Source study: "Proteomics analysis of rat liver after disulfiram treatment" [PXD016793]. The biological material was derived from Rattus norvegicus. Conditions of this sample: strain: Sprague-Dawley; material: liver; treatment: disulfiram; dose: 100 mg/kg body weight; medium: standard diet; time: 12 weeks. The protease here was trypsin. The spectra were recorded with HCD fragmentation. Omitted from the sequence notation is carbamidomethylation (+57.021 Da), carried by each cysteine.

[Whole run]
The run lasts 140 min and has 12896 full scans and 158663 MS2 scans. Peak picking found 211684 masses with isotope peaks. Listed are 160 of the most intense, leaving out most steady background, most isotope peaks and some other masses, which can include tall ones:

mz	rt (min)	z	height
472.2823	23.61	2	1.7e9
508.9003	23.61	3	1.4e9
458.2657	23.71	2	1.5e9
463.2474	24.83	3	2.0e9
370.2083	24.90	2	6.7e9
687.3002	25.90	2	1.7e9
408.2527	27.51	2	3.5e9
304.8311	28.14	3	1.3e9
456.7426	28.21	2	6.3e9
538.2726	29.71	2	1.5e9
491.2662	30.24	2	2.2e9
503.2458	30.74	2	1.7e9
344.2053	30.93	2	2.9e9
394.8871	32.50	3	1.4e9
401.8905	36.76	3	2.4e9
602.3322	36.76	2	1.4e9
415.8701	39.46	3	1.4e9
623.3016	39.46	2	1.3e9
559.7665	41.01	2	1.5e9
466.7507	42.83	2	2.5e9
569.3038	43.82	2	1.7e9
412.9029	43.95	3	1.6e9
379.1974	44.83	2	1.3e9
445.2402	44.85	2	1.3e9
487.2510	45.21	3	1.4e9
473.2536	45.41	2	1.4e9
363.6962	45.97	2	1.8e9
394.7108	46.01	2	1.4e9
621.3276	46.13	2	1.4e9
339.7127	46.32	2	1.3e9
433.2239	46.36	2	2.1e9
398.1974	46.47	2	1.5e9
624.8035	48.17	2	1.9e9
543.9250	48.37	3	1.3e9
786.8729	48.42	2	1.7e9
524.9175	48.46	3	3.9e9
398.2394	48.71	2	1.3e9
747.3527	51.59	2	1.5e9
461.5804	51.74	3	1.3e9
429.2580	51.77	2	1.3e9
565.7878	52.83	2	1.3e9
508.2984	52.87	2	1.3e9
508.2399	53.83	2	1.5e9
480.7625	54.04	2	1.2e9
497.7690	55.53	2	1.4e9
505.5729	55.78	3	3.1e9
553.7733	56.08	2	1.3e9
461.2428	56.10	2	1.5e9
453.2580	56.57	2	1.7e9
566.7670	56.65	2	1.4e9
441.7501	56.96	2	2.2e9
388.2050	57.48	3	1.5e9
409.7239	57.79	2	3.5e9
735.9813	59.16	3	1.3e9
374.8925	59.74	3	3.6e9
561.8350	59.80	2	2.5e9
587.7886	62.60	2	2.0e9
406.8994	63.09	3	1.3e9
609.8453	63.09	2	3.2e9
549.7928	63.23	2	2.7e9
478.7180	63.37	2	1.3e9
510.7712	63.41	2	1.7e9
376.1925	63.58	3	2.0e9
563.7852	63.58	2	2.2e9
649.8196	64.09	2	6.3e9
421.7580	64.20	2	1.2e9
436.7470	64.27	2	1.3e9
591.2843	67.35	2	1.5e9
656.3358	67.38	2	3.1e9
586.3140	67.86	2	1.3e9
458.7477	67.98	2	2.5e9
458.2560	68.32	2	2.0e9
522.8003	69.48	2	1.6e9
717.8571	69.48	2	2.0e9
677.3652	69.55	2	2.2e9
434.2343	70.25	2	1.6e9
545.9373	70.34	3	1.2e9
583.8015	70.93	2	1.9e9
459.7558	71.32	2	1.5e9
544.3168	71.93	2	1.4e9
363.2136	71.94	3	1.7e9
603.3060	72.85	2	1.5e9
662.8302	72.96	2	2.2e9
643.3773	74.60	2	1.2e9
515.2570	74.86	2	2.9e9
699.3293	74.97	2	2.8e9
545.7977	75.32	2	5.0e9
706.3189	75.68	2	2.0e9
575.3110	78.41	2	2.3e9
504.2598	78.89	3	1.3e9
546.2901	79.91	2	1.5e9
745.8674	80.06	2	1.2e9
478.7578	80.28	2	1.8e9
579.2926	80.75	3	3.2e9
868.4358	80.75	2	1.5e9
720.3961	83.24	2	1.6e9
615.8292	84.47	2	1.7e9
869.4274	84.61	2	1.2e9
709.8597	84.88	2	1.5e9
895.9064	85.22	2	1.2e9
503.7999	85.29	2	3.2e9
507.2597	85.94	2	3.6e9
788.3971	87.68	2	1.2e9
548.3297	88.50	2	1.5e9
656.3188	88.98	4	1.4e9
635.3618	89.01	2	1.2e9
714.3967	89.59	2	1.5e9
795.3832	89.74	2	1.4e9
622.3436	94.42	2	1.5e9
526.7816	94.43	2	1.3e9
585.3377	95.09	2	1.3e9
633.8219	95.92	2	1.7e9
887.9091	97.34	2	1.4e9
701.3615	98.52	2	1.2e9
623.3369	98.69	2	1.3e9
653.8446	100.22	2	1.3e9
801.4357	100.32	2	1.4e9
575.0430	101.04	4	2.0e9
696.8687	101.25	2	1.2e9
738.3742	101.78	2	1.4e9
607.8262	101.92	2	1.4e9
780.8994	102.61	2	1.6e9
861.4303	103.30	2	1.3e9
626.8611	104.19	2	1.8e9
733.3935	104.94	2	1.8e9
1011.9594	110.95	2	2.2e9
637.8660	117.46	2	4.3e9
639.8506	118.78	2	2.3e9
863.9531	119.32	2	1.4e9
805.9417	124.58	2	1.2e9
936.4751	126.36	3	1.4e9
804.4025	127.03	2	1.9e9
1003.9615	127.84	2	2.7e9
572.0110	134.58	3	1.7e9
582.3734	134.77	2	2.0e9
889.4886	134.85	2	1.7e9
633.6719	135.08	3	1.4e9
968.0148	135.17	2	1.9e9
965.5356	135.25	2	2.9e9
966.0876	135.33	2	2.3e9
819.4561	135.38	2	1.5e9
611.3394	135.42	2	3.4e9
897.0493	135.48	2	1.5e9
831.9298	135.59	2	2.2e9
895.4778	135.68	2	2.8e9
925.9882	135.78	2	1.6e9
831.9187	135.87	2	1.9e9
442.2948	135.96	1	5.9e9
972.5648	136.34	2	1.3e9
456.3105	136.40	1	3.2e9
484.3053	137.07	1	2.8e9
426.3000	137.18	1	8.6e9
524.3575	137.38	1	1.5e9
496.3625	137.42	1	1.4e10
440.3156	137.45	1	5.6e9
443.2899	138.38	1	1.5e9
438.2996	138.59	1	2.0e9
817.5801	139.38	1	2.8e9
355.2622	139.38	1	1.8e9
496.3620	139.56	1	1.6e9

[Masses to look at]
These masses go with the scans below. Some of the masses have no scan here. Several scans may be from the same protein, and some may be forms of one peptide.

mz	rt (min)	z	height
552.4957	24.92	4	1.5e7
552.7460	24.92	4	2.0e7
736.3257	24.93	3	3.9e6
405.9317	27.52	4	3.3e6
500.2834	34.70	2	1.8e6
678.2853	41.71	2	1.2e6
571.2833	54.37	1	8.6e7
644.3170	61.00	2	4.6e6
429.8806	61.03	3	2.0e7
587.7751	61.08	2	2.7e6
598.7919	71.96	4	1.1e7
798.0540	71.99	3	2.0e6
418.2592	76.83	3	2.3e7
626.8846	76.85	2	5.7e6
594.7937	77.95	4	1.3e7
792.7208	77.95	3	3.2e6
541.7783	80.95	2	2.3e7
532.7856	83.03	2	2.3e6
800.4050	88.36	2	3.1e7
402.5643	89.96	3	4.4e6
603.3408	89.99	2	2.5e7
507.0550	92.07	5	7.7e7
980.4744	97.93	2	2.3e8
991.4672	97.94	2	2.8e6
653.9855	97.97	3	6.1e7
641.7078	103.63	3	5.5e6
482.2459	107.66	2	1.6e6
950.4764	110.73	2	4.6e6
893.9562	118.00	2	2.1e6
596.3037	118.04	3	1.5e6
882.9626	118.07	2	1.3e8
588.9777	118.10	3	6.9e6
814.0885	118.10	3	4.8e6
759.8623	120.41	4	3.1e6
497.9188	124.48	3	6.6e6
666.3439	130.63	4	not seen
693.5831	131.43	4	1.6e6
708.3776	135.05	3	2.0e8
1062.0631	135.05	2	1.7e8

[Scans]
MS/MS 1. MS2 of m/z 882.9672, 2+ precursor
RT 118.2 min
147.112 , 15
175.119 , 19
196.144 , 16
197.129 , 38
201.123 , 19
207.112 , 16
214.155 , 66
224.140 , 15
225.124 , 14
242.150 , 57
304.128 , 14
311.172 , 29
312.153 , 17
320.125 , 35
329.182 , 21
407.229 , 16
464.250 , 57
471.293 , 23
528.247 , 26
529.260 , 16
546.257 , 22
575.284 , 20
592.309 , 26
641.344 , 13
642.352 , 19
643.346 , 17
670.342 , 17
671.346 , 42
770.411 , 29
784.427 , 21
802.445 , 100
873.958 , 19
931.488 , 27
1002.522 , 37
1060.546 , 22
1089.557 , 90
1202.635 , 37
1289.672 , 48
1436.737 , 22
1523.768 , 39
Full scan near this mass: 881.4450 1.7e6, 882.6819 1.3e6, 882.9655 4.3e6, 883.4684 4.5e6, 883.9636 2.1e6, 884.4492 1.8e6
Call: QLSFSLSAEPIQGPYK [90%]
Source protein: Alpha-1-inhibitor 3 (A1i3, P14046) (or a close relative)
Labelled peaks: y1+ 147.11; internal-LS 201.12; a2+ 214.16; b2-H2O+ 224.14; b2-NH3+ 225.12; b2+ 242.15; b3-H2O+ 311.17; b3-NH3+ 312.15; b3+ 329.18; y3+ 407.23; y4+ 464.25; b5-NH3+ 546.26; y5-NH3+ 575.28; y5+ 592.31; y7+ 802.45; parent-H2O++ 873.96; y8+ 931.49; y9+ 1002.52; y10+ 1089.56; y11+ 1202.64; y12+ 1289.67; y13+ 1436.74; y14+ 1523.77

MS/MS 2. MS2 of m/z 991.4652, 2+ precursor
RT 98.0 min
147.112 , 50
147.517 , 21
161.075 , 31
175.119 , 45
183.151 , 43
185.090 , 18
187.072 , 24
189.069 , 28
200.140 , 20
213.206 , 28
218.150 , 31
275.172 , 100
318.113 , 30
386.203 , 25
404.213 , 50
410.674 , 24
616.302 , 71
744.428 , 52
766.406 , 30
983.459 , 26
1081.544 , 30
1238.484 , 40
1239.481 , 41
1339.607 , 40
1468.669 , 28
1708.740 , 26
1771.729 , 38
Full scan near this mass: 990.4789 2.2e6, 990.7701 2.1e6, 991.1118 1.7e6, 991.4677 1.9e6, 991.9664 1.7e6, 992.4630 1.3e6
Call: LPSSEEEESLDINIEGAK with a sodium ion in place of a proton (+21.982 Da); the site is not settled [40%]
Source protein: Alpha-1-inhibitor 3 (A1i3, P14046) (or a close relative), if the peptide is right
Labelled peaks: y1+ 147.11; a2+ 183.15; internal-PS 185.09; internal-EG 187.07; y2-H2O+ 200.14; y2+ 218.15; y3+ 275.17; y4-H2O+ 386.20; y4+ 404.21; y7+ 744.43; y10+ 1081.54; b11+ 1238.48; b11+ 13C 1239.48; y13+ 1468.67

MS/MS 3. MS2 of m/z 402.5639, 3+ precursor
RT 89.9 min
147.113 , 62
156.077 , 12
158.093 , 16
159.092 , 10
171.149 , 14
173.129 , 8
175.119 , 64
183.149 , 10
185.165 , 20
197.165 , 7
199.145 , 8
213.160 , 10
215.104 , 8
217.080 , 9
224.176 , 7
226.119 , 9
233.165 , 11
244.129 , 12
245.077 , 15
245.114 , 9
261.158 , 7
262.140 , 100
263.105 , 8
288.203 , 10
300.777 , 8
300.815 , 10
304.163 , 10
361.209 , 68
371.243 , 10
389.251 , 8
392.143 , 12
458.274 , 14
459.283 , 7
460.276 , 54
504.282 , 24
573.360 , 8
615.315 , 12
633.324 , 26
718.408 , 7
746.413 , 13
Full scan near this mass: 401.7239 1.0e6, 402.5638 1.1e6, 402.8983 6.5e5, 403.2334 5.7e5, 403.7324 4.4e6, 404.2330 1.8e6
Call: KLFDELVVDK [99%]
Source protein: Alpha-1-inhibitor 3 (A1i3, P14046) (or a close relative)
Labelled peaks: y1+ 147.11; internal-VV-CO 171.15; internal-LV-CO 185.17; internal-VV 199.15; internal-LV 213.16; internal-VD 215.10; internal-DE-CO 217.08; b2-H2O+ 224.18; internal-LF-CO 233.17; y2-H2O+ 244.13; internal-DE 245.08; y2-NH3+ 245.11; internal-LF 261.16; y2+ 262.14; internal-FD 263.11; y3+ 361.21; b3-H2O+ 371.24; b3+ 389.25; internal-FDE 392.14; y4+ 460.28; b4+ 504.28; y5+ 573.36; b5-H2O+ 615.32; b5+ 633.32; b6+ 746.41

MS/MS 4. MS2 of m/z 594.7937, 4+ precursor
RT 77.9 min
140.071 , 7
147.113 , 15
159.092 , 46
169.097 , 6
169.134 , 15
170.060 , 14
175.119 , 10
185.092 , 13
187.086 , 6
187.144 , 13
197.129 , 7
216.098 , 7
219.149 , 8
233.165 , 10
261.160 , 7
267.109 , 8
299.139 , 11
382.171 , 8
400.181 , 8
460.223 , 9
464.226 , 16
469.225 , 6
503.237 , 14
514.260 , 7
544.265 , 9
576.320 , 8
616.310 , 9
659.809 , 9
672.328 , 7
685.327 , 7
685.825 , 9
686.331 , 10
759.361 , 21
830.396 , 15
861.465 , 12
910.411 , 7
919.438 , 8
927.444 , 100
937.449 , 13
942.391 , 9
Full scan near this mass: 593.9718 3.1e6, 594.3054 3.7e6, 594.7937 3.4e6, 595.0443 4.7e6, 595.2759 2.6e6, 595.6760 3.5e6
Call: HEVHLSFSPSQSLPASQTHMR [99%]
Source protein: a variant or close relative of Alpha-1-inhibitor 3 (A1i3, P14046)
Labelled peaks: internal-PA 169.10; y1+ 175.12; internal-SP 185.09; internal-SQ 216.10; b2+ 267.11; internal-SPSQ 400.18; b8-H2O++ 460.22; y8++ 464.23; b8++ 469.23; b4+ 503.24; y4+ 544.27; b5+ 616.31; b12-H2O++ 659.81; y5+ 672.33; y6+ 759.36; y7+ 830.40; y8-NH3+ 910.41; b8-H2O+ 919.44; y8+ 927.44; b8+ 937.45

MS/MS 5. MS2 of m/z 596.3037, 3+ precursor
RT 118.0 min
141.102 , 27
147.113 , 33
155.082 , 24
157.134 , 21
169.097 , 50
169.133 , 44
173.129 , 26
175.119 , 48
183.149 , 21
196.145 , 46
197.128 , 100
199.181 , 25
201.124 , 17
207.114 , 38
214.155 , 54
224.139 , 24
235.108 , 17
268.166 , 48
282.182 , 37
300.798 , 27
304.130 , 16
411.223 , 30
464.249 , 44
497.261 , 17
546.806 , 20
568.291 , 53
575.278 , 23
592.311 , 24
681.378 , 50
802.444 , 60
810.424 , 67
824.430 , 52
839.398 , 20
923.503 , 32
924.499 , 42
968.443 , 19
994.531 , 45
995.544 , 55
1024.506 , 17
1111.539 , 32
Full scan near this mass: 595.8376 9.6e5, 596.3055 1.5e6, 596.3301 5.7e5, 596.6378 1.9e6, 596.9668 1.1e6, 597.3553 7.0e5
Call: QLSFSLSAEPIQGPYK plus a sodium ion in place of a proton (+21.982 Da), site not determined [40%]
Source protein: Alpha-1-inhibitor 3 (A1i3, P14046) (or a close relative), if the peptide is right
Labelled peaks: y1+ 147.11; a2+ 214.16; b2-H2O+ 224.14; y4+ 464.25; y5-NH3+ 575.28; y5+ 592.31; y7+ 802.44; y9+ 1024.51; y10+ 1111.54

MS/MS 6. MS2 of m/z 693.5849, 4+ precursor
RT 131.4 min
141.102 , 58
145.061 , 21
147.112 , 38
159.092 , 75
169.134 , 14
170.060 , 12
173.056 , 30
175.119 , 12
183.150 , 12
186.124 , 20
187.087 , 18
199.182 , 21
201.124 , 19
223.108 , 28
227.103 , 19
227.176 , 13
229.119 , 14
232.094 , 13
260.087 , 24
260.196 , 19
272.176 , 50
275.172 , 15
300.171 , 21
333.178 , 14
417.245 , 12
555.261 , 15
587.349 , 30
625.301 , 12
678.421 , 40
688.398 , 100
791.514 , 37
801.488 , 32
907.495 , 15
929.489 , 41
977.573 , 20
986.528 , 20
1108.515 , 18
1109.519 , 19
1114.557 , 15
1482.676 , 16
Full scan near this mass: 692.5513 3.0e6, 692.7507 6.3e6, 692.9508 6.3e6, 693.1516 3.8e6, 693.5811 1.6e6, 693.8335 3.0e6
Call: DGSYSAFGDHDGKGQGNTWLTAFVLK [90%]
Source protein: a variant or close relative of Alpha-1-inhibitor 3 (A1i3, P14046)
Labelled peaks: a2+ 145.06; y1+ 147.11; imm W 159.09; b2+ 173.06; a3+ 232.09; b3+ 260.09; y2+ 260.20; y6+ 678.42; y8+ 977.57

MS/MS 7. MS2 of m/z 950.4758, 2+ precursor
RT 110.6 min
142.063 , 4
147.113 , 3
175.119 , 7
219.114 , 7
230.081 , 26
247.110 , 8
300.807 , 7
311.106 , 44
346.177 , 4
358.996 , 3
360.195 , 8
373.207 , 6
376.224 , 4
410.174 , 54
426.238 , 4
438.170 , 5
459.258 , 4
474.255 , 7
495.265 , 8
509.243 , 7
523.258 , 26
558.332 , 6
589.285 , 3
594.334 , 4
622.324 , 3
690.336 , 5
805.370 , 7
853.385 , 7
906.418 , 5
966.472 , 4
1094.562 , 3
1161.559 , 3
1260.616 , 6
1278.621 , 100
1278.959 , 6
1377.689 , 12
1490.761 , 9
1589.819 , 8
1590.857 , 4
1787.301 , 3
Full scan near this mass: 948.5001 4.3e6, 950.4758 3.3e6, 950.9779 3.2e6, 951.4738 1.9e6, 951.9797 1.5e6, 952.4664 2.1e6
Call: YM(+15.99)VLVPSQLYTDTPEK [99%]
Source protein: a variant or close relative of Alpha-1-inhibitor 3 (A1i3, P14046)
Labelled peaks: y1+ 147.11; internal-M(+15.99)V-CO 219.11; internal-M(+15.99)V 247.11; b2+ 311.11; b3-CH4SO+ 346.18; internal-M(+15.99)VL 360.20; y3+ 373.21; b3+ 410.17; b4-CH4SO+ 459.26; y4+ 474.26; a4+ 495.27; b4+ 523.26; b5-CH4SO+ 558.33; y5+ 589.29; a5+ 594.33; b5+ 622.32; y6+ 690.34; y7+ 853.39; y8+ 966.47; y11-H2O+ 1260.62; y11+ 1278.62; y12+ 1377.69; y13+ 1490.76; y14+ 1589.82

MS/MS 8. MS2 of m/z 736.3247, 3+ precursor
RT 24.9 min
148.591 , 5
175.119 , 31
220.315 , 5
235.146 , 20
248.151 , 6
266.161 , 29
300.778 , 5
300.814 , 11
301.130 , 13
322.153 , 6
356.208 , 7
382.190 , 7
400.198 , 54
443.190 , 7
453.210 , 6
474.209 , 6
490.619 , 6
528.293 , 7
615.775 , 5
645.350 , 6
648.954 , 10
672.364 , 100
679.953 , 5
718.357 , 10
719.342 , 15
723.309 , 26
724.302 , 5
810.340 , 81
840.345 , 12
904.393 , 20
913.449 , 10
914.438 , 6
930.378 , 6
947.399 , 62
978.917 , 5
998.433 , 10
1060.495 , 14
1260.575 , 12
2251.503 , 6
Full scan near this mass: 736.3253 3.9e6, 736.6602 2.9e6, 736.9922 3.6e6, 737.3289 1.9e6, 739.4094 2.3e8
Call: VYHKEENSCIHSSCTAER [90%]
Source protein: a variant or close relative of Alpha-1-inhibitor 3 (A1i3, P14046)
Labelled peaks: y1+ 175.12; a2+ 235.15; internal-HK 266.16; internal-YH 301.13; b3-H2O+ 382.19; b3+ 400.20; y8++ 474.21; b4+ 528.29; y6+ 723.31; y7+ 810.34; y14++ 840.35; y15++ 904.39; y8-NH3+ 930.38; y8+ 947.40; y9+ 1060.50; b10+ 1260.58

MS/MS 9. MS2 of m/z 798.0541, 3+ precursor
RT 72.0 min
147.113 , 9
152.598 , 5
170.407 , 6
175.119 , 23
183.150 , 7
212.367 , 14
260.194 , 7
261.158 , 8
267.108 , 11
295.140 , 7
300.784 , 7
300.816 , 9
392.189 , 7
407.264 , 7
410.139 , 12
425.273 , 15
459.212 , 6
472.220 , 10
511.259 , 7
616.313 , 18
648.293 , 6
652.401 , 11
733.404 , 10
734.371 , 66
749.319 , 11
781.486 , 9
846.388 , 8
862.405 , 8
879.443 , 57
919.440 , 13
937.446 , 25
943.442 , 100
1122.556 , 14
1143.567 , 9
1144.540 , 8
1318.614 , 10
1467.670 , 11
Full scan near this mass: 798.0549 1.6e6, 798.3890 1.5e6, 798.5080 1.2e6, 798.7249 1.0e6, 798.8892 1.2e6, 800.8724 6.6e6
Relative to scan 4, the neutral mass is about 15.99 Da heavier. Recurring here: scan 4's b2+, b5+, b8+ and y1+. Moved by the same mass, divided by the ion's charge: that scan's y7+ to 846.39, y8+ to 943.44, y8++ to 472.22.
Call: HEVHLSFSPSQSLPASQTHM(+15.99)R [90%]
Source protein: a variant or close relative of Alpha-1-inhibitor 3 (A1i3, P14046)
Labelled peaks: y1+ 175.12; b2+ 267.11; y3+ 459.21; y8++ 472.22; b5+ 616.31; y7+ 846.39; y8-CH4SO+ 879.44; b8-H2O+ 919.44; b8+ 937.45; y8+ 943.44; y10+ 1143.57; b12-H2O+ 1318.61

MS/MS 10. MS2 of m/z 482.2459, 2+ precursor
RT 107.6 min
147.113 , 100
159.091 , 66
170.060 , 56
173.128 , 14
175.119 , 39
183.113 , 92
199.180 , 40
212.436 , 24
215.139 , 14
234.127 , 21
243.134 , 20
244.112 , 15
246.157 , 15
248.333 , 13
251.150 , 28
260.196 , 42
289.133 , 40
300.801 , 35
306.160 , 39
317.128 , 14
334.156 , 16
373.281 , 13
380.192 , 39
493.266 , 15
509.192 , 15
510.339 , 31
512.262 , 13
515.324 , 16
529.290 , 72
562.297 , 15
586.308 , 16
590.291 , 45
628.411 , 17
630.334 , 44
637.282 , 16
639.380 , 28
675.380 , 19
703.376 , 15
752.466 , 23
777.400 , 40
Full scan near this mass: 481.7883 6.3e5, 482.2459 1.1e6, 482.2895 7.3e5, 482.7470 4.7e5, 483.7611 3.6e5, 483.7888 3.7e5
Call: WFTPWAR [99%]
Source protein: Glutamine-dependent NAD(+) synthetase (Nadsyn1, Q812E8)
Labelled peaks: imm W 159.09; y1+ 175.12; y2+ 246.16; a2+ 306.16; b2+ 334.16; y4-NH3+ 512.26; y4+ 529.29; y5+ 630.33; y6+ 777.40

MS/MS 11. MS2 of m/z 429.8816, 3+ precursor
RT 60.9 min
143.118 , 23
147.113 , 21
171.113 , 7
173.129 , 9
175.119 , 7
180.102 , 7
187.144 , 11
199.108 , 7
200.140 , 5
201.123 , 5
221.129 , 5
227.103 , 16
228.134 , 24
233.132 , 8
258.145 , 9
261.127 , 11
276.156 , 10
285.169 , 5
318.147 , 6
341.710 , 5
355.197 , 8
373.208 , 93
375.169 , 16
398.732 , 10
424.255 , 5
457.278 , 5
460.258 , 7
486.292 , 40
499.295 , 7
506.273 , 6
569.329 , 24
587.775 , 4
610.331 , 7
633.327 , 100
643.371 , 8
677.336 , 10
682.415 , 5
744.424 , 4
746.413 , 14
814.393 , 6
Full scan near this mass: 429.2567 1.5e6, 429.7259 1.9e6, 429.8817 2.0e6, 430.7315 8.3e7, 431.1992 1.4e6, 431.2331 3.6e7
Call: ISLCHGNPSFR [90%]
Source protein: a variant or close relative of Alpha-1-inhibitor 3 (A1i3, P14046)
Labelled peaks: a2+ 173.13; y1+ 175.12; b2+ 201.12; y4+ 506.27; y10++ 587.78; y6+ 677.34; y7+ 814.39
Likely also present: GGIM(+15.99)LPEK (2+), giving y1+ 147.11; b3+ 228.13; y2+ 276.16; y3+ 373.21; b4+ 375.17; y4+ 486.29; y5+ 633.33; y6+ 746.41

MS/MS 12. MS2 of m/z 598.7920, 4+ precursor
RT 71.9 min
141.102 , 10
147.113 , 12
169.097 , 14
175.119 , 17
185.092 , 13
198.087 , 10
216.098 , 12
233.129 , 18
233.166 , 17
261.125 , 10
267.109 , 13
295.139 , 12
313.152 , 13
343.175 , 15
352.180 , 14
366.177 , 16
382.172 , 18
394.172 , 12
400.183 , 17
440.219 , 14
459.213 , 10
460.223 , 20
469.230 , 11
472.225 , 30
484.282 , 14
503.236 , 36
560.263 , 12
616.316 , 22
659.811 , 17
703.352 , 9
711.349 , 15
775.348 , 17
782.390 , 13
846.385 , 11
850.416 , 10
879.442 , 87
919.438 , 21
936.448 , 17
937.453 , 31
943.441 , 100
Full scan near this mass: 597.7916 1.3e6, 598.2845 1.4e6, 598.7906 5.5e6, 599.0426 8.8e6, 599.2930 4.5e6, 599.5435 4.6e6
Same neutral mass as scan 9, in a different charge state and at about the same time. Shared peaks include that scan's b2+, b5+, b8+, y1+, y3+, y7+, y8+ and y8++.
Call: HEVHLSFSPSQSLPASQTHM(+15.99)R [99%]
Source protein: a variant or close relative of Alpha-1-inhibitor 3 (A1i3, P14046)
Labelled peaks: internal-PA-CO 141.10; internal-PA 169.10; y1+ 175.12; internal-SP 185.09; internal-SQ-H2O 198.09; internal-SQ 216.10; b2+ 267.11; b8+++ 313.15; b6-H2O++ 343.18; b6++ 352.18; b3+ 366.18; internal-SPSQ 400.18; y3+ 459.21; b8-H2O++ 460.22; b8++ 469.23; y8++ 472.23; b4+ 503.24; y4+ 560.26; b5+ 616.32; b12-H2O++ 659.81; b6+ 703.35; y6-CH4SO+ 711.35; y6+ 775.35; y7-CH4SO+ 782.39; y7+ 846.39; b7+ 850.42; y8-CH4SO+ 879.44; b8-H2O+ 919.44; b8+ 937.45; y8+ 943.44

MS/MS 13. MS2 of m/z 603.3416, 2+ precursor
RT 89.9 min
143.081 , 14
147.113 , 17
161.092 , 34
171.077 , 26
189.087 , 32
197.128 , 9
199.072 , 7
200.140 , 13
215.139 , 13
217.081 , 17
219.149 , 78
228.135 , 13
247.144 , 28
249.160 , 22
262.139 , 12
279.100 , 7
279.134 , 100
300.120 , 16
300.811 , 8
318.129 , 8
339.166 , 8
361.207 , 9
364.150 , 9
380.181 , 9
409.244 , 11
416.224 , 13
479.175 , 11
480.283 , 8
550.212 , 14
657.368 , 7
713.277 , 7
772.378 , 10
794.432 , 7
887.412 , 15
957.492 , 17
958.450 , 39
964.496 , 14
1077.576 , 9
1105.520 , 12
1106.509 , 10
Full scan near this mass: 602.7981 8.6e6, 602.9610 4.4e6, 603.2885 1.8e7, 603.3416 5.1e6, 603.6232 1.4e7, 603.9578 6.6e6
Same neutral mass as scan 3, in a different charge state and at about the same time. The peaks in common include that scan's y1+, y2+ and y3+.
Call: KLFDELVVDK [90%]
Source protein: Alpha-1-inhibitor 3 (A1i3, P14046) (or a close relative)
Labelled peaks: y1+ 147.11; y2+ 262.14; y3+ 361.21; y8+ 964.50; y9+ 1077.58

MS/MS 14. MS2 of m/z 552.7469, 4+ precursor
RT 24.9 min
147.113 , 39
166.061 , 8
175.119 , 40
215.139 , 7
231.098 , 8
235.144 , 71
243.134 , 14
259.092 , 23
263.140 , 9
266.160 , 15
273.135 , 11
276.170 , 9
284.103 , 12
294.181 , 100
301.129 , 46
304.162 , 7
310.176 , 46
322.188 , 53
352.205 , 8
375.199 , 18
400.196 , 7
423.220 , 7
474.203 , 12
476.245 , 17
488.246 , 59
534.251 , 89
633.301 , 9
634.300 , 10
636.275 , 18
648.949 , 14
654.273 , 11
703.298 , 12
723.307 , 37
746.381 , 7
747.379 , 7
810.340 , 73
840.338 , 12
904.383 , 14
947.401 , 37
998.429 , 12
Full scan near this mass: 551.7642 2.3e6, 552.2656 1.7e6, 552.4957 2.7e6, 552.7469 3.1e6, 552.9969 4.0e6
Call: VYHKEENSCIHSSCTAER isolated at M+1 [99%]
Source protein: a variant or close relative of Alpha-1-inhibitor 3 (A1i3, P14046)
Labelled peaks: y1+ 175.12; internal-EE-CO 231.10; a2+ 235.14; internal-EE 259.09; b2+ 263.14; internal-HK 266.16; internal-YH-CO 273.14; internal-YH 301.13; y2+ 304.16; y3+ 375.20; b3+ 400.20; y8++ 474.20; y4+ 476.25; y5+ 636.28; y16+++ 648.95; y11++ 654.27; y17+++ 703.30; y6+ 723.31; y7+ 810.34; y14++ 840.34; y15++ 904.38; y8+ 947.40

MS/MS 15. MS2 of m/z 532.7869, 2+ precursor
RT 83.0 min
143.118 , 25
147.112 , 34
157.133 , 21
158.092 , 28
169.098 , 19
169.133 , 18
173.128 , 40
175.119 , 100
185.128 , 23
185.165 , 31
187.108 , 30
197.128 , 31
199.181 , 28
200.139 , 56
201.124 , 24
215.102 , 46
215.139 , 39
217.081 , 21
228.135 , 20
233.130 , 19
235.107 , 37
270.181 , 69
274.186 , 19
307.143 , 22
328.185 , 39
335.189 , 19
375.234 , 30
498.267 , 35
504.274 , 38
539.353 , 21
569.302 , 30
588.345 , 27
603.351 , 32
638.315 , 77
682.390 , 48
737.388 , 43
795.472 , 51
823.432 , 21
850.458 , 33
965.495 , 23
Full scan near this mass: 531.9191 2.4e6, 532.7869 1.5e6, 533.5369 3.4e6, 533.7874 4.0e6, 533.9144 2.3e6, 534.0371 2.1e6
Call: VDLVTMATSK [99%]
Source protein: Glutamine-dependent NAD(+) synthetase (Nadsyn1, Q812E8)
Labelled peaks: y1+ 147.11; a2+ 187.11; b2+ 215.10; b3+ 328.19; y3+ 335.19; y6+ 638.32; y7+ 737.39; y9+ 965.50

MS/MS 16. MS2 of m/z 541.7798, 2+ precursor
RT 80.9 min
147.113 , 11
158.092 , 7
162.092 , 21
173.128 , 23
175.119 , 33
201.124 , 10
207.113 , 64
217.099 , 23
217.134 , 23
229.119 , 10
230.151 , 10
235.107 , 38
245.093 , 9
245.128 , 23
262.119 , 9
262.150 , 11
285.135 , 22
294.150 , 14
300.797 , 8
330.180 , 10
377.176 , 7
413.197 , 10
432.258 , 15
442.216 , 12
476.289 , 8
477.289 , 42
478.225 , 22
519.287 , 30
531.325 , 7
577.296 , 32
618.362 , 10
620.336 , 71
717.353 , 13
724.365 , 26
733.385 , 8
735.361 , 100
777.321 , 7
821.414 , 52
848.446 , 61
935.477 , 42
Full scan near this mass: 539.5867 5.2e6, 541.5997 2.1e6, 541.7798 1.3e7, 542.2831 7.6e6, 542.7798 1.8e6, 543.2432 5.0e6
Call: FSIDTSGISR [99%]
Source protein: a variant or close relative of Alpha-1-inhibitor 3 (A1i3, P14046)
Labelled peaks: y1-NH3+ 158.09; internal-SI-CO 173.13; y1+ 175.12; internal-SI 201.12; a2+ 207.11; b2-H2O+ 217.10; internal-ID 229.12; b2+ 235.11; y2+ 262.15; b3-H2O+ 330.18; y4+ 432.26; y5+ 519.29; y6+ 620.34; y7-H2O+ 717.35; y7+ 735.36; y8+ 848.45; y9+ 935.48
Likely also present: FNPFVTSDR (2+), giving b2+ 262.12; y3+ 377.18; y4+ 478.23; y5+ 577.30; y6+ 724.37; y7+ 821.41

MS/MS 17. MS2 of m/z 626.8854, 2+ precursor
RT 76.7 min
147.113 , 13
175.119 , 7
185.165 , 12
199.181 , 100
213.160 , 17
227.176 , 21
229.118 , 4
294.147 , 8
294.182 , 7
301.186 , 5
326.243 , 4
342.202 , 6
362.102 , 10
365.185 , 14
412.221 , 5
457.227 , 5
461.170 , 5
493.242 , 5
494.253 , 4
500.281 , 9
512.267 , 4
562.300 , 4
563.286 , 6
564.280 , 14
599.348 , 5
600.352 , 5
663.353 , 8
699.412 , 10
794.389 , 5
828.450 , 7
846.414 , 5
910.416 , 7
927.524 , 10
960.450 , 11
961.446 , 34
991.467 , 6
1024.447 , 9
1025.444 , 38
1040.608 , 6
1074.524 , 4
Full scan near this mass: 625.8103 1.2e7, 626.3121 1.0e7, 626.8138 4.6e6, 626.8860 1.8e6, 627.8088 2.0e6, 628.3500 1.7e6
Call: VLIVEPEGIKR [99%]
Source protein: a variant or close relative of Alpha-1-inhibitor 3 (A1i3, P14046)
Labelled peaks: y1+ 175.12; a2+ 185.17; b2+ 213.16; b3+ 326.24; y6+ 699.41; y7+ 828.45; y8+ 927.52; y9+ 1040.61
Likely also present: LIDDMVAQAM(+15.99)K (2+), giving y1+ 147.11; b2+ 227.18; y2+ 294.15; b3+ 342.20; y3+ 365.19; b4+ 457.23; y4+ 493.24; y5+ 564.28; y7+ 794.39; y9+ 1024.45

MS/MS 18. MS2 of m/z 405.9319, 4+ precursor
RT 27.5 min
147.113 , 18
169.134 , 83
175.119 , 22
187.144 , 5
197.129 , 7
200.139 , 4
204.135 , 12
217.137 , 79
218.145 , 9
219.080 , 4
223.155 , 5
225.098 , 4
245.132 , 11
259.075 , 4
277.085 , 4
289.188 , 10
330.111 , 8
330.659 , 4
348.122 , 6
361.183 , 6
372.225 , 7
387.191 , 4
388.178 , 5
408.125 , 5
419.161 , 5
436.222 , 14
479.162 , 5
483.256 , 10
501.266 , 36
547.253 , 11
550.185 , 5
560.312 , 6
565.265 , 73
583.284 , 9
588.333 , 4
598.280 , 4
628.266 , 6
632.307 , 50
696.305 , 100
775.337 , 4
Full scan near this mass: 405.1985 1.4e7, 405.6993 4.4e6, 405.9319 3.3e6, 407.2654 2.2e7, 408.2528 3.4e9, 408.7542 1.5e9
Call: HKDGSYSAFGDHDGK [90%]
Source protein: a variant or close relative of Alpha-1-inhibitor 3 (A1i3, P14046)
Labelled peaks: y1+ 147.11; y2+ 204.14; y6+ 628.27; b7+ 775.34

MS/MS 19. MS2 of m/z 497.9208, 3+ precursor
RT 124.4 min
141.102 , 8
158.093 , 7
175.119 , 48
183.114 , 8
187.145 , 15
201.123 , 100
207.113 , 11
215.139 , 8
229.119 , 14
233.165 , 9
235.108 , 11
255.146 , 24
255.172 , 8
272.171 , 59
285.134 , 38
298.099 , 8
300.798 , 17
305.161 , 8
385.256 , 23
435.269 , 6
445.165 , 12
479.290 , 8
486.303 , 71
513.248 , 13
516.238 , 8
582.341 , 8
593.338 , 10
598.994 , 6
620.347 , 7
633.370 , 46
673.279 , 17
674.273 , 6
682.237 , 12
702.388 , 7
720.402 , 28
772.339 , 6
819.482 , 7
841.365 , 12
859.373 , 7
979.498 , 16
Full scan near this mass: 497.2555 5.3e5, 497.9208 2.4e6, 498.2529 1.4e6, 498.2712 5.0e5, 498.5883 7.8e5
Call: DLFHCVSFTIPR [75%]; else DLFHCVSFTLPR [25%]
Leucine and isoleucine cannot be told apart here.
Source protein: Alpha-1-inhibitor 3 (A1i3, P14046)
Labelled peaks for the first candidate: y1-NH3+ 158.09; y1+ 175.12; internal-TI-CO 187.15; a2+ 201.12; internal-SF-CO 207.11; internal-TI 215.14; b2+ 229.12; internal-SF 235.11; y2-NH3+ 255.15; y2+ 272.17; internal-FH 285.13; internal-HC 298.10; y3+ 385.26; internal-FHC 445.17; y4+ 486.30; b4+ 513.25; y5+ 633.37; b5+ 673.28; y6-H2O+ 702.39; y6+ 720.40; b6+ 772.34; y7+ 819.48; b7-H2O+ 841.37; b7+ 859.37; y8+ 979.50

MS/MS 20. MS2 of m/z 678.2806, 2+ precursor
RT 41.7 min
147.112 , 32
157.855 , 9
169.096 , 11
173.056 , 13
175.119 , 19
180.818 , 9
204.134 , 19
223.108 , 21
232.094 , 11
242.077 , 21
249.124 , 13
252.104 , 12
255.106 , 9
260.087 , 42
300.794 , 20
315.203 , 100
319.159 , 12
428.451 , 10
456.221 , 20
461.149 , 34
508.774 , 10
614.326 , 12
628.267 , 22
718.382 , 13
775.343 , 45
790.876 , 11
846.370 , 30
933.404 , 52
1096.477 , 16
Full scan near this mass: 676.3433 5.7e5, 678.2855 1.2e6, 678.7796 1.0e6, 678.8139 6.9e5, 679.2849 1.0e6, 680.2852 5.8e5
Relative to scan 18, the neutral mass is about 265.15 Da lighter. The peaks in common include scan 18's y1+, y2+ and y6+.
Call: DGSYSAFGDHDGK [99%]
Source protein: a variant or close relative of Alpha-1-inhibitor 3 (A1i3, P14046)
Labelled peaks: y1+ 147.11; b2+ 173.06; y2+ 204.13; a3+ 232.09; b3-H2O+ 242.08; b3+ 260.09; y3+ 319.16; y4+ 456.22; y6+ 628.27; y7+ 775.34; y8+ 846.37; y9+ 933.40; y10+ 1096.48

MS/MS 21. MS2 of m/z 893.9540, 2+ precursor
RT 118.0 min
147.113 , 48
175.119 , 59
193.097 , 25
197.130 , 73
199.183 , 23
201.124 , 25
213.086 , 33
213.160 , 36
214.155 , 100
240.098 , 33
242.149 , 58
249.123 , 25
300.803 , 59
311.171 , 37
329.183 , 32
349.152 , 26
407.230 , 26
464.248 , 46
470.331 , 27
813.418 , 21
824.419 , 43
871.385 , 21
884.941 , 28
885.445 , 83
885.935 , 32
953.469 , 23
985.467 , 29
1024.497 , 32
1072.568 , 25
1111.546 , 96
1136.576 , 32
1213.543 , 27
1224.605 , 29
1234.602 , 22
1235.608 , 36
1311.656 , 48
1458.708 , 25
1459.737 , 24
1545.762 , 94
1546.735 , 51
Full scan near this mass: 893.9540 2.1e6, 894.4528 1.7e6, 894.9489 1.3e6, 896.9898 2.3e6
Against scan 1, the neutral mass is about 21.97 Da heavier. The peaks in common include that scan's b2+, b3+, y1+, y3+ and y4+. Shifted by that mass: scan 1's y8+ to 953.47, y9+ to 1024.50, y10+ to 1111.55, y11+ to 1224.61, y12+ to 1311.66.
Call: QLSFSLSAEPIQGPYK with a sodium ion in place of a proton (+21.982 Da) (unlocalised) [90%]
Source protein: Alpha-1-inhibitor 3 (A1i3, P14046) (or a close relative)
Labelled peaks: y1+ 147.11; internal-LS 201.12; a2+ 214.16; b2+ 242.15; b3-H2O+ 311.17; b3+ 329.18; y3+ 407.23; y4+ 464.25; parent-H2O++ 884.94; parent-NH3++ 885.45; y8+ 953.47; b9+ 985.47; y9+ 1024.50; y10+ 1111.55; y11+ 1224.61; y12+ 1311.66; y13+ 1458.71; b14-H2O+ 1459.74; y14+ 1545.76

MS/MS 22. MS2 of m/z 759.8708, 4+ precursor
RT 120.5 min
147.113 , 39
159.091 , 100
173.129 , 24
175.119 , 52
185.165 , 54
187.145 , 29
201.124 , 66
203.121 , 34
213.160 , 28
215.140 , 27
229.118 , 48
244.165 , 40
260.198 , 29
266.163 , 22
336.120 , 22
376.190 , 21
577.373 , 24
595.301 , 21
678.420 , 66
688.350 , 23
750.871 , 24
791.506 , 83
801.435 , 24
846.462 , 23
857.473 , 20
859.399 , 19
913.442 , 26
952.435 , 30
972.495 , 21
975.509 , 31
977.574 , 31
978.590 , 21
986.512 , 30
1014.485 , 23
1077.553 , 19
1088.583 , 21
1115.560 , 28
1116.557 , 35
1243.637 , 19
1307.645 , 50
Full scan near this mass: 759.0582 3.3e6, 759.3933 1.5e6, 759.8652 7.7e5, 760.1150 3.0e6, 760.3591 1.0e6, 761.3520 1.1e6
Relative to scan 6, this peptide measures about 265.14 Da heavier. Shared peaks include scan 6's y1+, y2+, y6+ and y8+.
Call: HKDGSYSAFGDHDGKGQGNTWLTAFVLK [90%]
Source protein: a variant or close relative of Alpha-1-inhibitor 3 (A1i3, P14046)
Labelled peaks: y1+ 147.11; imm W 159.09; y2+ 260.20; b2+ 266.16; y5+ 577.37; y6+ 678.42; y7+ 791.51; y15-H2O++ 801.44; y8+ 977.57
Likely also present: DLFWKGDKDCTGNFCLFR (3+), giving y1+ 175.12; b2+ 229.12; b3+ 376.19; y4+ 595.30; y7+ 913.44; y8+ 1014.49

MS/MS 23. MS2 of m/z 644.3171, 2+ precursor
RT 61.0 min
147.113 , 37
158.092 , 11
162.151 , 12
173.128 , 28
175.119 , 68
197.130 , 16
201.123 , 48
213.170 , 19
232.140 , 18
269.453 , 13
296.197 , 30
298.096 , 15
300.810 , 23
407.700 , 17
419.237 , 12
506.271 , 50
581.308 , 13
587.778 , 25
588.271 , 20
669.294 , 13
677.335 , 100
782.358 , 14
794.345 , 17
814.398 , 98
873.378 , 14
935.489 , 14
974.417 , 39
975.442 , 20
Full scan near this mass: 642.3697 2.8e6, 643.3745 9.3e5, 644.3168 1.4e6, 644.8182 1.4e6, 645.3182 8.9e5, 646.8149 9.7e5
Same neutral mass as scan 11, in a different charge state and at about the same time. Recurring here: scan 11's b2+, y1+, y4+, y6+, y7+ and y10++.
Call: ISLCHGNPSFR [99%]
Source protein: a variant or close relative of Alpha-1-inhibitor 3 (A1i3, P14046)
Labelled peaks: y1-NH3+ 158.09; a2+ 173.13; y1+ 175.12; b2+ 201.12; b3-H2O+ 296.20; internal-CH 298.10; y7++ 407.70; y4+ 506.27; y10++ 587.78; y6+ 677.34; b7+ 782.36; y7+ 814.40; y8+ 974.42

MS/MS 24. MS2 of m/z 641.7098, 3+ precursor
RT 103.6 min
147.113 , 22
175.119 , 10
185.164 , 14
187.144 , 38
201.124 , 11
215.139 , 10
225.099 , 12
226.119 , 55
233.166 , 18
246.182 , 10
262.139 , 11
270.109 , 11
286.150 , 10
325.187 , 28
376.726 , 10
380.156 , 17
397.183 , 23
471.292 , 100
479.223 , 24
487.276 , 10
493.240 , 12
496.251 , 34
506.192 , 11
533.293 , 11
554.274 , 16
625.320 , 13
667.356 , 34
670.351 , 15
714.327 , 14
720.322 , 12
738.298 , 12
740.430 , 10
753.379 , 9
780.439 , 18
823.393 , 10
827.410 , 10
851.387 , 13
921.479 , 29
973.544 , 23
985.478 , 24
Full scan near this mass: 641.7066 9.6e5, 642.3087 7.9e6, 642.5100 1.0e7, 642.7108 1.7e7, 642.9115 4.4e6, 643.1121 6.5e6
Call: LVNIKGDPIPNQQVFIK [60%]
Source protein: a variant or close relative of Alpha-1-inhibitor 3 (A1i3, P14046), if the peptide is right
Labelled peaks: y1+ 147.11; a2+ 185.16; y8++ 487.28; b7+ 740.43; y8+ 973.54

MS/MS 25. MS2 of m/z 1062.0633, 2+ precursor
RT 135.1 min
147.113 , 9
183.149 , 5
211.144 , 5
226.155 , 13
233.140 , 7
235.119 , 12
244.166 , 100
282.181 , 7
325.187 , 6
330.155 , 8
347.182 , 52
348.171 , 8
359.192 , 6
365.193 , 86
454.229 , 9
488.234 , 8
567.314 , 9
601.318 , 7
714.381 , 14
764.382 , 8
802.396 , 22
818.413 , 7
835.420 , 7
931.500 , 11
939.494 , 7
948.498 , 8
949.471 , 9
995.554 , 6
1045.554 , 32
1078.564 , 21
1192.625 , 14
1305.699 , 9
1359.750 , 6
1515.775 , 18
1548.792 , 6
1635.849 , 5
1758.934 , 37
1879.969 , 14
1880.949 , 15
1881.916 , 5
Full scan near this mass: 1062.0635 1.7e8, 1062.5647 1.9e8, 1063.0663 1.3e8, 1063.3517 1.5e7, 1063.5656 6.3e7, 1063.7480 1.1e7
Call: NLHPLNELFPLAYIEDPK [99%]
Source protein: Alpha-1-inhibitor 3 (A1i3, P14046) (or a close relative)
Labelled peaks: y1+ 147.11; internal-PL-CO 183.15; internal-PL 211.14; y2-H2O+ 226.16; internal-HP 235.12; y2+ 244.17; internal-PLA 282.18; internal-PLN 325.19; b3-H2O+ 347.18; y3+ 359.19; b3+ 365.19; internal-PLNE 454.23; y4+ 488.23; internal-PLNEL 567.31; y5+ 601.32; internal-PLNELF 714.38; y6+ 764.38; b7+ 818.41; y7+ 835.42; b8+ 931.50; y16-H2O++ 939.49; y8+ 948.50; y9+ 1045.55; b9+ 1078.56; y10+ 1192.63; y11+ 1305.70; b12+ 1359.75; y13+ 1548.79; y15+ 1758.93; b16+ 1879.97

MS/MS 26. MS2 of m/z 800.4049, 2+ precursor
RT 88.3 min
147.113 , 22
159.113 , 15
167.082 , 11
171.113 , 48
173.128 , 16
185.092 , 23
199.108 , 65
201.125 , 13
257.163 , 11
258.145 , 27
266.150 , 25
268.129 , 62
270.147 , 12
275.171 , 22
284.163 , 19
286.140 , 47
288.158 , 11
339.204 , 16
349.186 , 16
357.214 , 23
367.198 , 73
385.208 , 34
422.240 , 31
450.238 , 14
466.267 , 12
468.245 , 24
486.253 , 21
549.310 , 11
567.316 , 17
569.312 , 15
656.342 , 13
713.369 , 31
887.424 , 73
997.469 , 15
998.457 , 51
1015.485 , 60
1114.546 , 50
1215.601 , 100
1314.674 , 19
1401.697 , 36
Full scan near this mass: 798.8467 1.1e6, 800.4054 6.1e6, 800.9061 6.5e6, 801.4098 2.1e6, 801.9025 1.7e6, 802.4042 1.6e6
Call: TPSVTVQSSGSFFQK [99%]
Source protein: a variant or close relative of Alpha-1-inhibitor 3 (A1i3, P14046)
Labelled peaks: y1+ 147.11; internal-PS-H2O 167.08; a2+ 171.11; internal-VT-CO 173.13; internal-PS 185.09; b2+ 199.11; internal-VT 201.13; y2-H2O+ 257.16; a3+ 258.15; internal-PSV-H2O 266.15; b3-H2O+ 268.13; internal-SVT-H2O 270.15; y2+ 275.17; internal-PSV 284.16; b3+ 286.14; internal-SVT 288.16; a4+ 357.21; b4-H2O+ 367.20; b4+ 385.21; y3+ 422.24; b5-H2O+ 468.25; b5+ 486.25; b6-H2O+ 567.32; y4+ 569.31; y5+ 656.34; y8+ 887.42; y9-H2O+ 997.47; y9-NH3+ 998.46; y9+ 1015.49; y10+ 1114.55; y11+ 1215.60; y12+ 1314.67; y13+ 1401.70

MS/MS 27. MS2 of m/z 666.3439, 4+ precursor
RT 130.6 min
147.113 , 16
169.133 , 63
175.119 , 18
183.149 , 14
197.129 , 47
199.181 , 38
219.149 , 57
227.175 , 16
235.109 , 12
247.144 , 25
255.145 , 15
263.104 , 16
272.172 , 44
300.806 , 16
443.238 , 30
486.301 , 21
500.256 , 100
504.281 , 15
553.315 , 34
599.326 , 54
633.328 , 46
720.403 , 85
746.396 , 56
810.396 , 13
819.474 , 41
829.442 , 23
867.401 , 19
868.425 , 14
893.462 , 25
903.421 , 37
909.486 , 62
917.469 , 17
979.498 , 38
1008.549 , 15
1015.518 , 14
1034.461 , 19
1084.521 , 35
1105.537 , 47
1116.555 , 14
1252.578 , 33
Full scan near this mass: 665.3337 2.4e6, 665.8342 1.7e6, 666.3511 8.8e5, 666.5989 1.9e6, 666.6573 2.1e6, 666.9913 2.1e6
Call: KLFDEPVVDKDLFHCVSFTIPR [90%]
Source protein: a variant or close relative of Alpha-1-inhibitor 3 (A1i3, P14046)
Labelled peaks: y1+ 175.12; y2-NH3+ 255.15; y2+ 272.17; y4+ 486.30; b4+ 504.28; b5+ 633.33; y6+ 720.40; y7+ 819.47; b7+ 829.44; y15++ 917.47; y8+ 979.50; b17++ 1015.52; y9+ 1116.56
Likely also present: RLDM(+15.99)ELEMAFFVGPGNR (3+), giving y4+ 443.24; y5+ 500.26; y6+ 599.33; y7+ 746.40; y8+ 893.46; b7+ 903.42; b8+ 1034.46

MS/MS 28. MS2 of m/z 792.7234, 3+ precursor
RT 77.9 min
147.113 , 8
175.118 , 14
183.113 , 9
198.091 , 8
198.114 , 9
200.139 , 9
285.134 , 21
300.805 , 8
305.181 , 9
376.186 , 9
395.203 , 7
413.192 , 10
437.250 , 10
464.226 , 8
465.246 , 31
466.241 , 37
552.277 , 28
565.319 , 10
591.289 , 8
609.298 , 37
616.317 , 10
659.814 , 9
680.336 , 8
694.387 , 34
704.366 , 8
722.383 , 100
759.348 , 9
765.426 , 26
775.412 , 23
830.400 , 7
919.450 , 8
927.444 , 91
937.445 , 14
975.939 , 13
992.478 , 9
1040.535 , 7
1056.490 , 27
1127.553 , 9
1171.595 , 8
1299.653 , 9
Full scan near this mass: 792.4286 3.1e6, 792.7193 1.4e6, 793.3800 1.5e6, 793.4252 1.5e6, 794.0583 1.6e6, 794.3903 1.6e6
The same neutral mass as scan 4, at another charge and at about the same time. The peaks in common include that scan's b5+, b8+, y1+, y6+, y7+, y8+ and y8++.
Call: HEVHLSFSPSQSLPASQTHMR [90%]
Source protein: a variant or close relative of Alpha-1-inhibitor 3 (A1i3, P14046)
Labelled peaks: y1+ 175.12; internal-VHLS 437.25; y8++ 464.23; b10-H2O++ 552.28; b5+ 616.32; b12-H2O++ 659.81; y6+ 759.35; y7+ 830.40; b8-H2O+ 919.45; y8+ 927.44; b8+ 937.45; y9+ 1040.54; y10+ 1127.55

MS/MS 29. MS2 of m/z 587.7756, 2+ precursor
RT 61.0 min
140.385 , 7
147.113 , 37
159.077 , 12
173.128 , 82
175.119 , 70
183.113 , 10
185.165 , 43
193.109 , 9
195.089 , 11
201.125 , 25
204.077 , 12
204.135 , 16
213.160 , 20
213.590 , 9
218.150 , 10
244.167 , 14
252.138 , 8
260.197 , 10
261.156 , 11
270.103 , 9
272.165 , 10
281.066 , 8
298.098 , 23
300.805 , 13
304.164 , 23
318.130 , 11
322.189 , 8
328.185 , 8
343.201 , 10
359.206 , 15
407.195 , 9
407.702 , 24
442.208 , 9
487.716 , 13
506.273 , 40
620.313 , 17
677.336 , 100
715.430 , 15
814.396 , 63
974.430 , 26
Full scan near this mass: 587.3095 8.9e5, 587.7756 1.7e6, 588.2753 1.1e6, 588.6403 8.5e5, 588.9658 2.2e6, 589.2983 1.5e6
Compared with scan 23, the neutral mass is about 113.08 Da lighter. Shared peaks include scan 23's y1+, y4+, y6+, y7+, y7++ and y8+.
Call: SLCHGNPSFR [99%]
Source protein: a variant or close relative of Alpha-1-inhibitor 3 (A1i3, P14046)
Labelled peaks: a2+ 173.13; y1+ 175.12; b2-H2O+ 183.11; internal-HG 195.09; b2+ 201.13; internal-CH-CO 270.10; internal-CH 298.10; y2+ 322.19; y7++ 407.70; y8++ 487.72; y4+ 506.27; y5+ 620.31; y6+ 677.34; y7+ 814.40; y8+ 974.43

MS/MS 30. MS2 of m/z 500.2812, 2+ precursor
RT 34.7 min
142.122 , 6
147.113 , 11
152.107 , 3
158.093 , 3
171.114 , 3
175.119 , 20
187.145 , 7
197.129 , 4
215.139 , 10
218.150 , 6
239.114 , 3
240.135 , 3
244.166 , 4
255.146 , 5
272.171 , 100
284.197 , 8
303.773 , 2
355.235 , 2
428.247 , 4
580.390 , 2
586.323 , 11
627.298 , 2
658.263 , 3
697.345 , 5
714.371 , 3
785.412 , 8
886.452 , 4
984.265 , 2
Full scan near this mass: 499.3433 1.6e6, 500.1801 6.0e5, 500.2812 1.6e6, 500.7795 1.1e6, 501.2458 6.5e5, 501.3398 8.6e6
Call: LTAQSAPSPK [90%]
Source protein: a variant or close relative of Alpha-1-inhibitor 3 (A1i3, P14046)
Labelled peaks: y1+ 147.11; a2+ 187.15; b2-H2O+ 197.13; b2+ 215.14; y2+ 244.17; y4+ 428.25; y6+ 586.32; y7-NH3+ 697.35; y7+ 714.37; y8+ 785.41; y9+ 886.45

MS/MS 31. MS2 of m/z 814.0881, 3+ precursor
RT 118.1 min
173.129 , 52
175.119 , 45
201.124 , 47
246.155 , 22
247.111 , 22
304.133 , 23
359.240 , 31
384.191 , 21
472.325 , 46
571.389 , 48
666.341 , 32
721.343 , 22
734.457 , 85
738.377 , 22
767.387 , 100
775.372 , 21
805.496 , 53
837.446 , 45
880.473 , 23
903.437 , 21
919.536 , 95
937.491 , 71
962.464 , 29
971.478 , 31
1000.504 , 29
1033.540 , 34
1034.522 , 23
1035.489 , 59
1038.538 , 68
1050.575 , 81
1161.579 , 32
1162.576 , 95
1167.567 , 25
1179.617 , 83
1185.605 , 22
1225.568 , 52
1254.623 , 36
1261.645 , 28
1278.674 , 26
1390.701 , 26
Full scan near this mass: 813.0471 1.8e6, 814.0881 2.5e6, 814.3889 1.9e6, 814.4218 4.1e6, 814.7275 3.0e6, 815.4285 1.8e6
Call: SLYKPQASSAEVEMNAYVILAR [99%]
Source protein: a variant or close relative of Alpha-1-inhibitor 3 (A1i3, P14046)
Labelled peaks: a2+ 173.13; y1+ 175.12; b2+ 201.12; y2+ 246.16; y3+ 359.24; internal-PQAS 384.19; y4+ 472.33; y5+ 571.39; y6+ 734.46; y7+ 805.50; y8+ 919.54; b10+ 1033.54; y9+ 1050.58; b11+ 1162.58; y10+ 1179.62; b12+ 1261.65; y11+ 1278.67; b13+ 1390.70
Likely also present: TGLSIHEVYGQSETGITCAIFR (3+), giving y5+ 666.34; b7+ 738.38; y6+ 767.39; b8+ 837.45; y7+ 880.47; y8+ 937.49; y9+ 1038.54; y11+ 1254.62

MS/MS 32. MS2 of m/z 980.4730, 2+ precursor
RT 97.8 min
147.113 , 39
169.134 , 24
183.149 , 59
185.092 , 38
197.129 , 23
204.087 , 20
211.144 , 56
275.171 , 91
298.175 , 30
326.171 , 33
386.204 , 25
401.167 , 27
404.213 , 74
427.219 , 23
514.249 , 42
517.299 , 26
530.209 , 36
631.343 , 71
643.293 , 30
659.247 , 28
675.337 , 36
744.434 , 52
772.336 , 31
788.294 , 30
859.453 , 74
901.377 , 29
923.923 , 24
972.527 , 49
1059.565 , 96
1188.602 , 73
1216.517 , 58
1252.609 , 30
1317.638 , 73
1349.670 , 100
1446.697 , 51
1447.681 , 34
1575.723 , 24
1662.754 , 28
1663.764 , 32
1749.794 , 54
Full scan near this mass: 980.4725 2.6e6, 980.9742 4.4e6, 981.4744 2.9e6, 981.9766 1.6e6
Call: LPSSEEEESLDINIEGAK [99%]
Source protein: Alpha-1-inhibitor 3 (A1i3, P14046) (or a close relative)
Labelled peaks: y1+ 147.11; a2+ 183.15; internal-PS 185.09; b2+ 211.14; y3+ 275.17; b3+ 298.18; y4-H2O+ 386.20; internal-PSSE 401.17; y4+ 404.21; b5+ 514.25; y5+ 517.30; internal-PSSEE 530.21; y6+ 631.34; b6+ 643.29; internal-PSSEEE 659.25; y7+ 744.43; b7+ 772.34; y8+ 859.45; b8+ 901.38; y17++ 923.92; y9+ 972.53; y10+ 1059.57; y11+ 1188.60; b11+ 1216.52; y12+ 1317.64; y13+ 1446.70; y14+ 1575.72; y15+ 1662.75; y15+ 13C 1663.76; y16+ 1749.79

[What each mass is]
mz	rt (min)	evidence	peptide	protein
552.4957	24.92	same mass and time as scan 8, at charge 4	VYHKEENSCIHSSCTAER	a variant or close relative of A1i3
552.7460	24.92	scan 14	VYHKEENSCIHSSCTAER isolated at M+1	a variant or close relative of A1i3
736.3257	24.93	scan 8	VYHKEENSCIHSSCTAER	a variant or close relative of A1i3
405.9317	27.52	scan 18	HKDGSYSAFGDHDGK	a variant or close relative of A1i3
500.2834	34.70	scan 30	LTAQSAPSPK	a variant or close relative of A1i3
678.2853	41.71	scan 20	DGSYSAFGDHDGK	a variant or close relative of A1i3
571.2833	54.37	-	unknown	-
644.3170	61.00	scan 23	ISLCHGNPSFR	a variant or close relative of A1i3
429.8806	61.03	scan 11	ISLCHGNPSFR	a variant or close relative of A1i3
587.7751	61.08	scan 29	SLCHGNPSFR	a variant or close relative of A1i3
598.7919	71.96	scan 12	HEVHLSFSPSQSLPASQTHM(+15.99)R	a variant or close relative of A1i3
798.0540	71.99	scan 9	HEVHLSFSPSQSLPASQTHM(+15.99)R	a variant or close relative of A1i3
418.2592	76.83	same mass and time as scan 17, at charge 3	VLIVEPEGIKR	a variant or close relative of A1i3
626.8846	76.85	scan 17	VLIVEPEGIKR	a variant or close relative of A1i3
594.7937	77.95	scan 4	HEVHLSFSPSQSLPASQTHMR	a variant or close relative of A1i3
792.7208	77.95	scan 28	HEVHLSFSPSQSLPASQTHMR	a variant or close relative of A1i3
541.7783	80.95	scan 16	FSIDTSGISR	a variant or close relative of A1i3
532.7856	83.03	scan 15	VDLVTMATSK	Nadsyn1
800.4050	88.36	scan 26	TPSVTVQSSGSFFQK	a variant or close relative of A1i3
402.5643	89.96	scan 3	KLFDELVVDK	A1i3 (or a close relative)
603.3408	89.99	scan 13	KLFDELVVDK	A1i3 (or a close relative)
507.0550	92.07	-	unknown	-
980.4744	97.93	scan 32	LPSSEEEESLDINIEGAK	A1i3 (or a close relative)
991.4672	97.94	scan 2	LPSSEEEESLDINIEGAK with a sodium ion in place of a proton (+21.982 Da); the site is not settled (only a guess)	A1i3 (or a close relative), if the peptide is right
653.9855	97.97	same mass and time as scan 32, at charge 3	LPSSEEEESLDINIEGAK	A1i3 (or a close relative)
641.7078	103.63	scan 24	LVNIKGDPIPNQQVFIK (uncertain)	a variant or close relative of A1i3, if the peptide is right
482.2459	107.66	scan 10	WFTPWAR	Nadsyn1
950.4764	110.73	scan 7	YM(+15.99)VLVPSQLYTDTPEK	a variant or close relative of A1i3
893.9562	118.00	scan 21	QLSFSLSAEPIQGPYK plus a sodium ion in place of a proton (+21.982 Da), site not determined	A1i3 (or a close relative)
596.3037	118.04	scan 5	QLSFSLSAEPIQGPYK with a sodium ion in place of a proton (+21.982 Da) (unlocalised) (only a guess)	A1i3 (or a close relative), if the peptide is right
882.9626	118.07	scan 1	QLSFSLSAEPIQGPYK	A1i3 (or a close relative)
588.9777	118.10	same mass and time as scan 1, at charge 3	QLSFSLSAEPIQGPYK	A1i3 (or a close relative)
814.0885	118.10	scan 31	SLYKPQASSAEVEMNAYVILAR	a variant or close relative of A1i3
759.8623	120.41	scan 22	HKDGSYSAFGDHDGKGQGNTWLTAFVLK	a variant or close relative of A1i3
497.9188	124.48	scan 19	DLFHCVSFTIPR (I or L uncertain)	A1i3
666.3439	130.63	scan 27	KLFDEPVVDKDLFHCVSFTIPR	a variant or close relative of A1i3
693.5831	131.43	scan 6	DGSYSAFGDHDGKGQGNTWLTAFVLK	a variant or close relative of A1i3
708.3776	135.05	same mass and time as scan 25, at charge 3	NLHPLNELFPLAYIEDPK	A1i3 (or a close relative)
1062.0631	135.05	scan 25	NLHPLNELFPLAYIEDPK	A1i3 (or a close relative)

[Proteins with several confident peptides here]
- Scans 1, 3, 4, 6, 7, 8, 9, 11, 12, 13, 14, 16, 17, 18, 19, 20, 21, 22, 23, 25, 26, 27, 28, 29, 30, 31 and 32: 20 peptides of Alpha-1-inhibitor 3 (A1i3, P14046) or of its close relatives. Scans 2, 5 and 24 may belong here too.
- Scans 10 and 15: 2 peptides of Glutamine-dependent NAD(+) synthetase (Nadsyn1, Q812E8). These scans cover residues 128-134 and 213-222 of its 725 residues.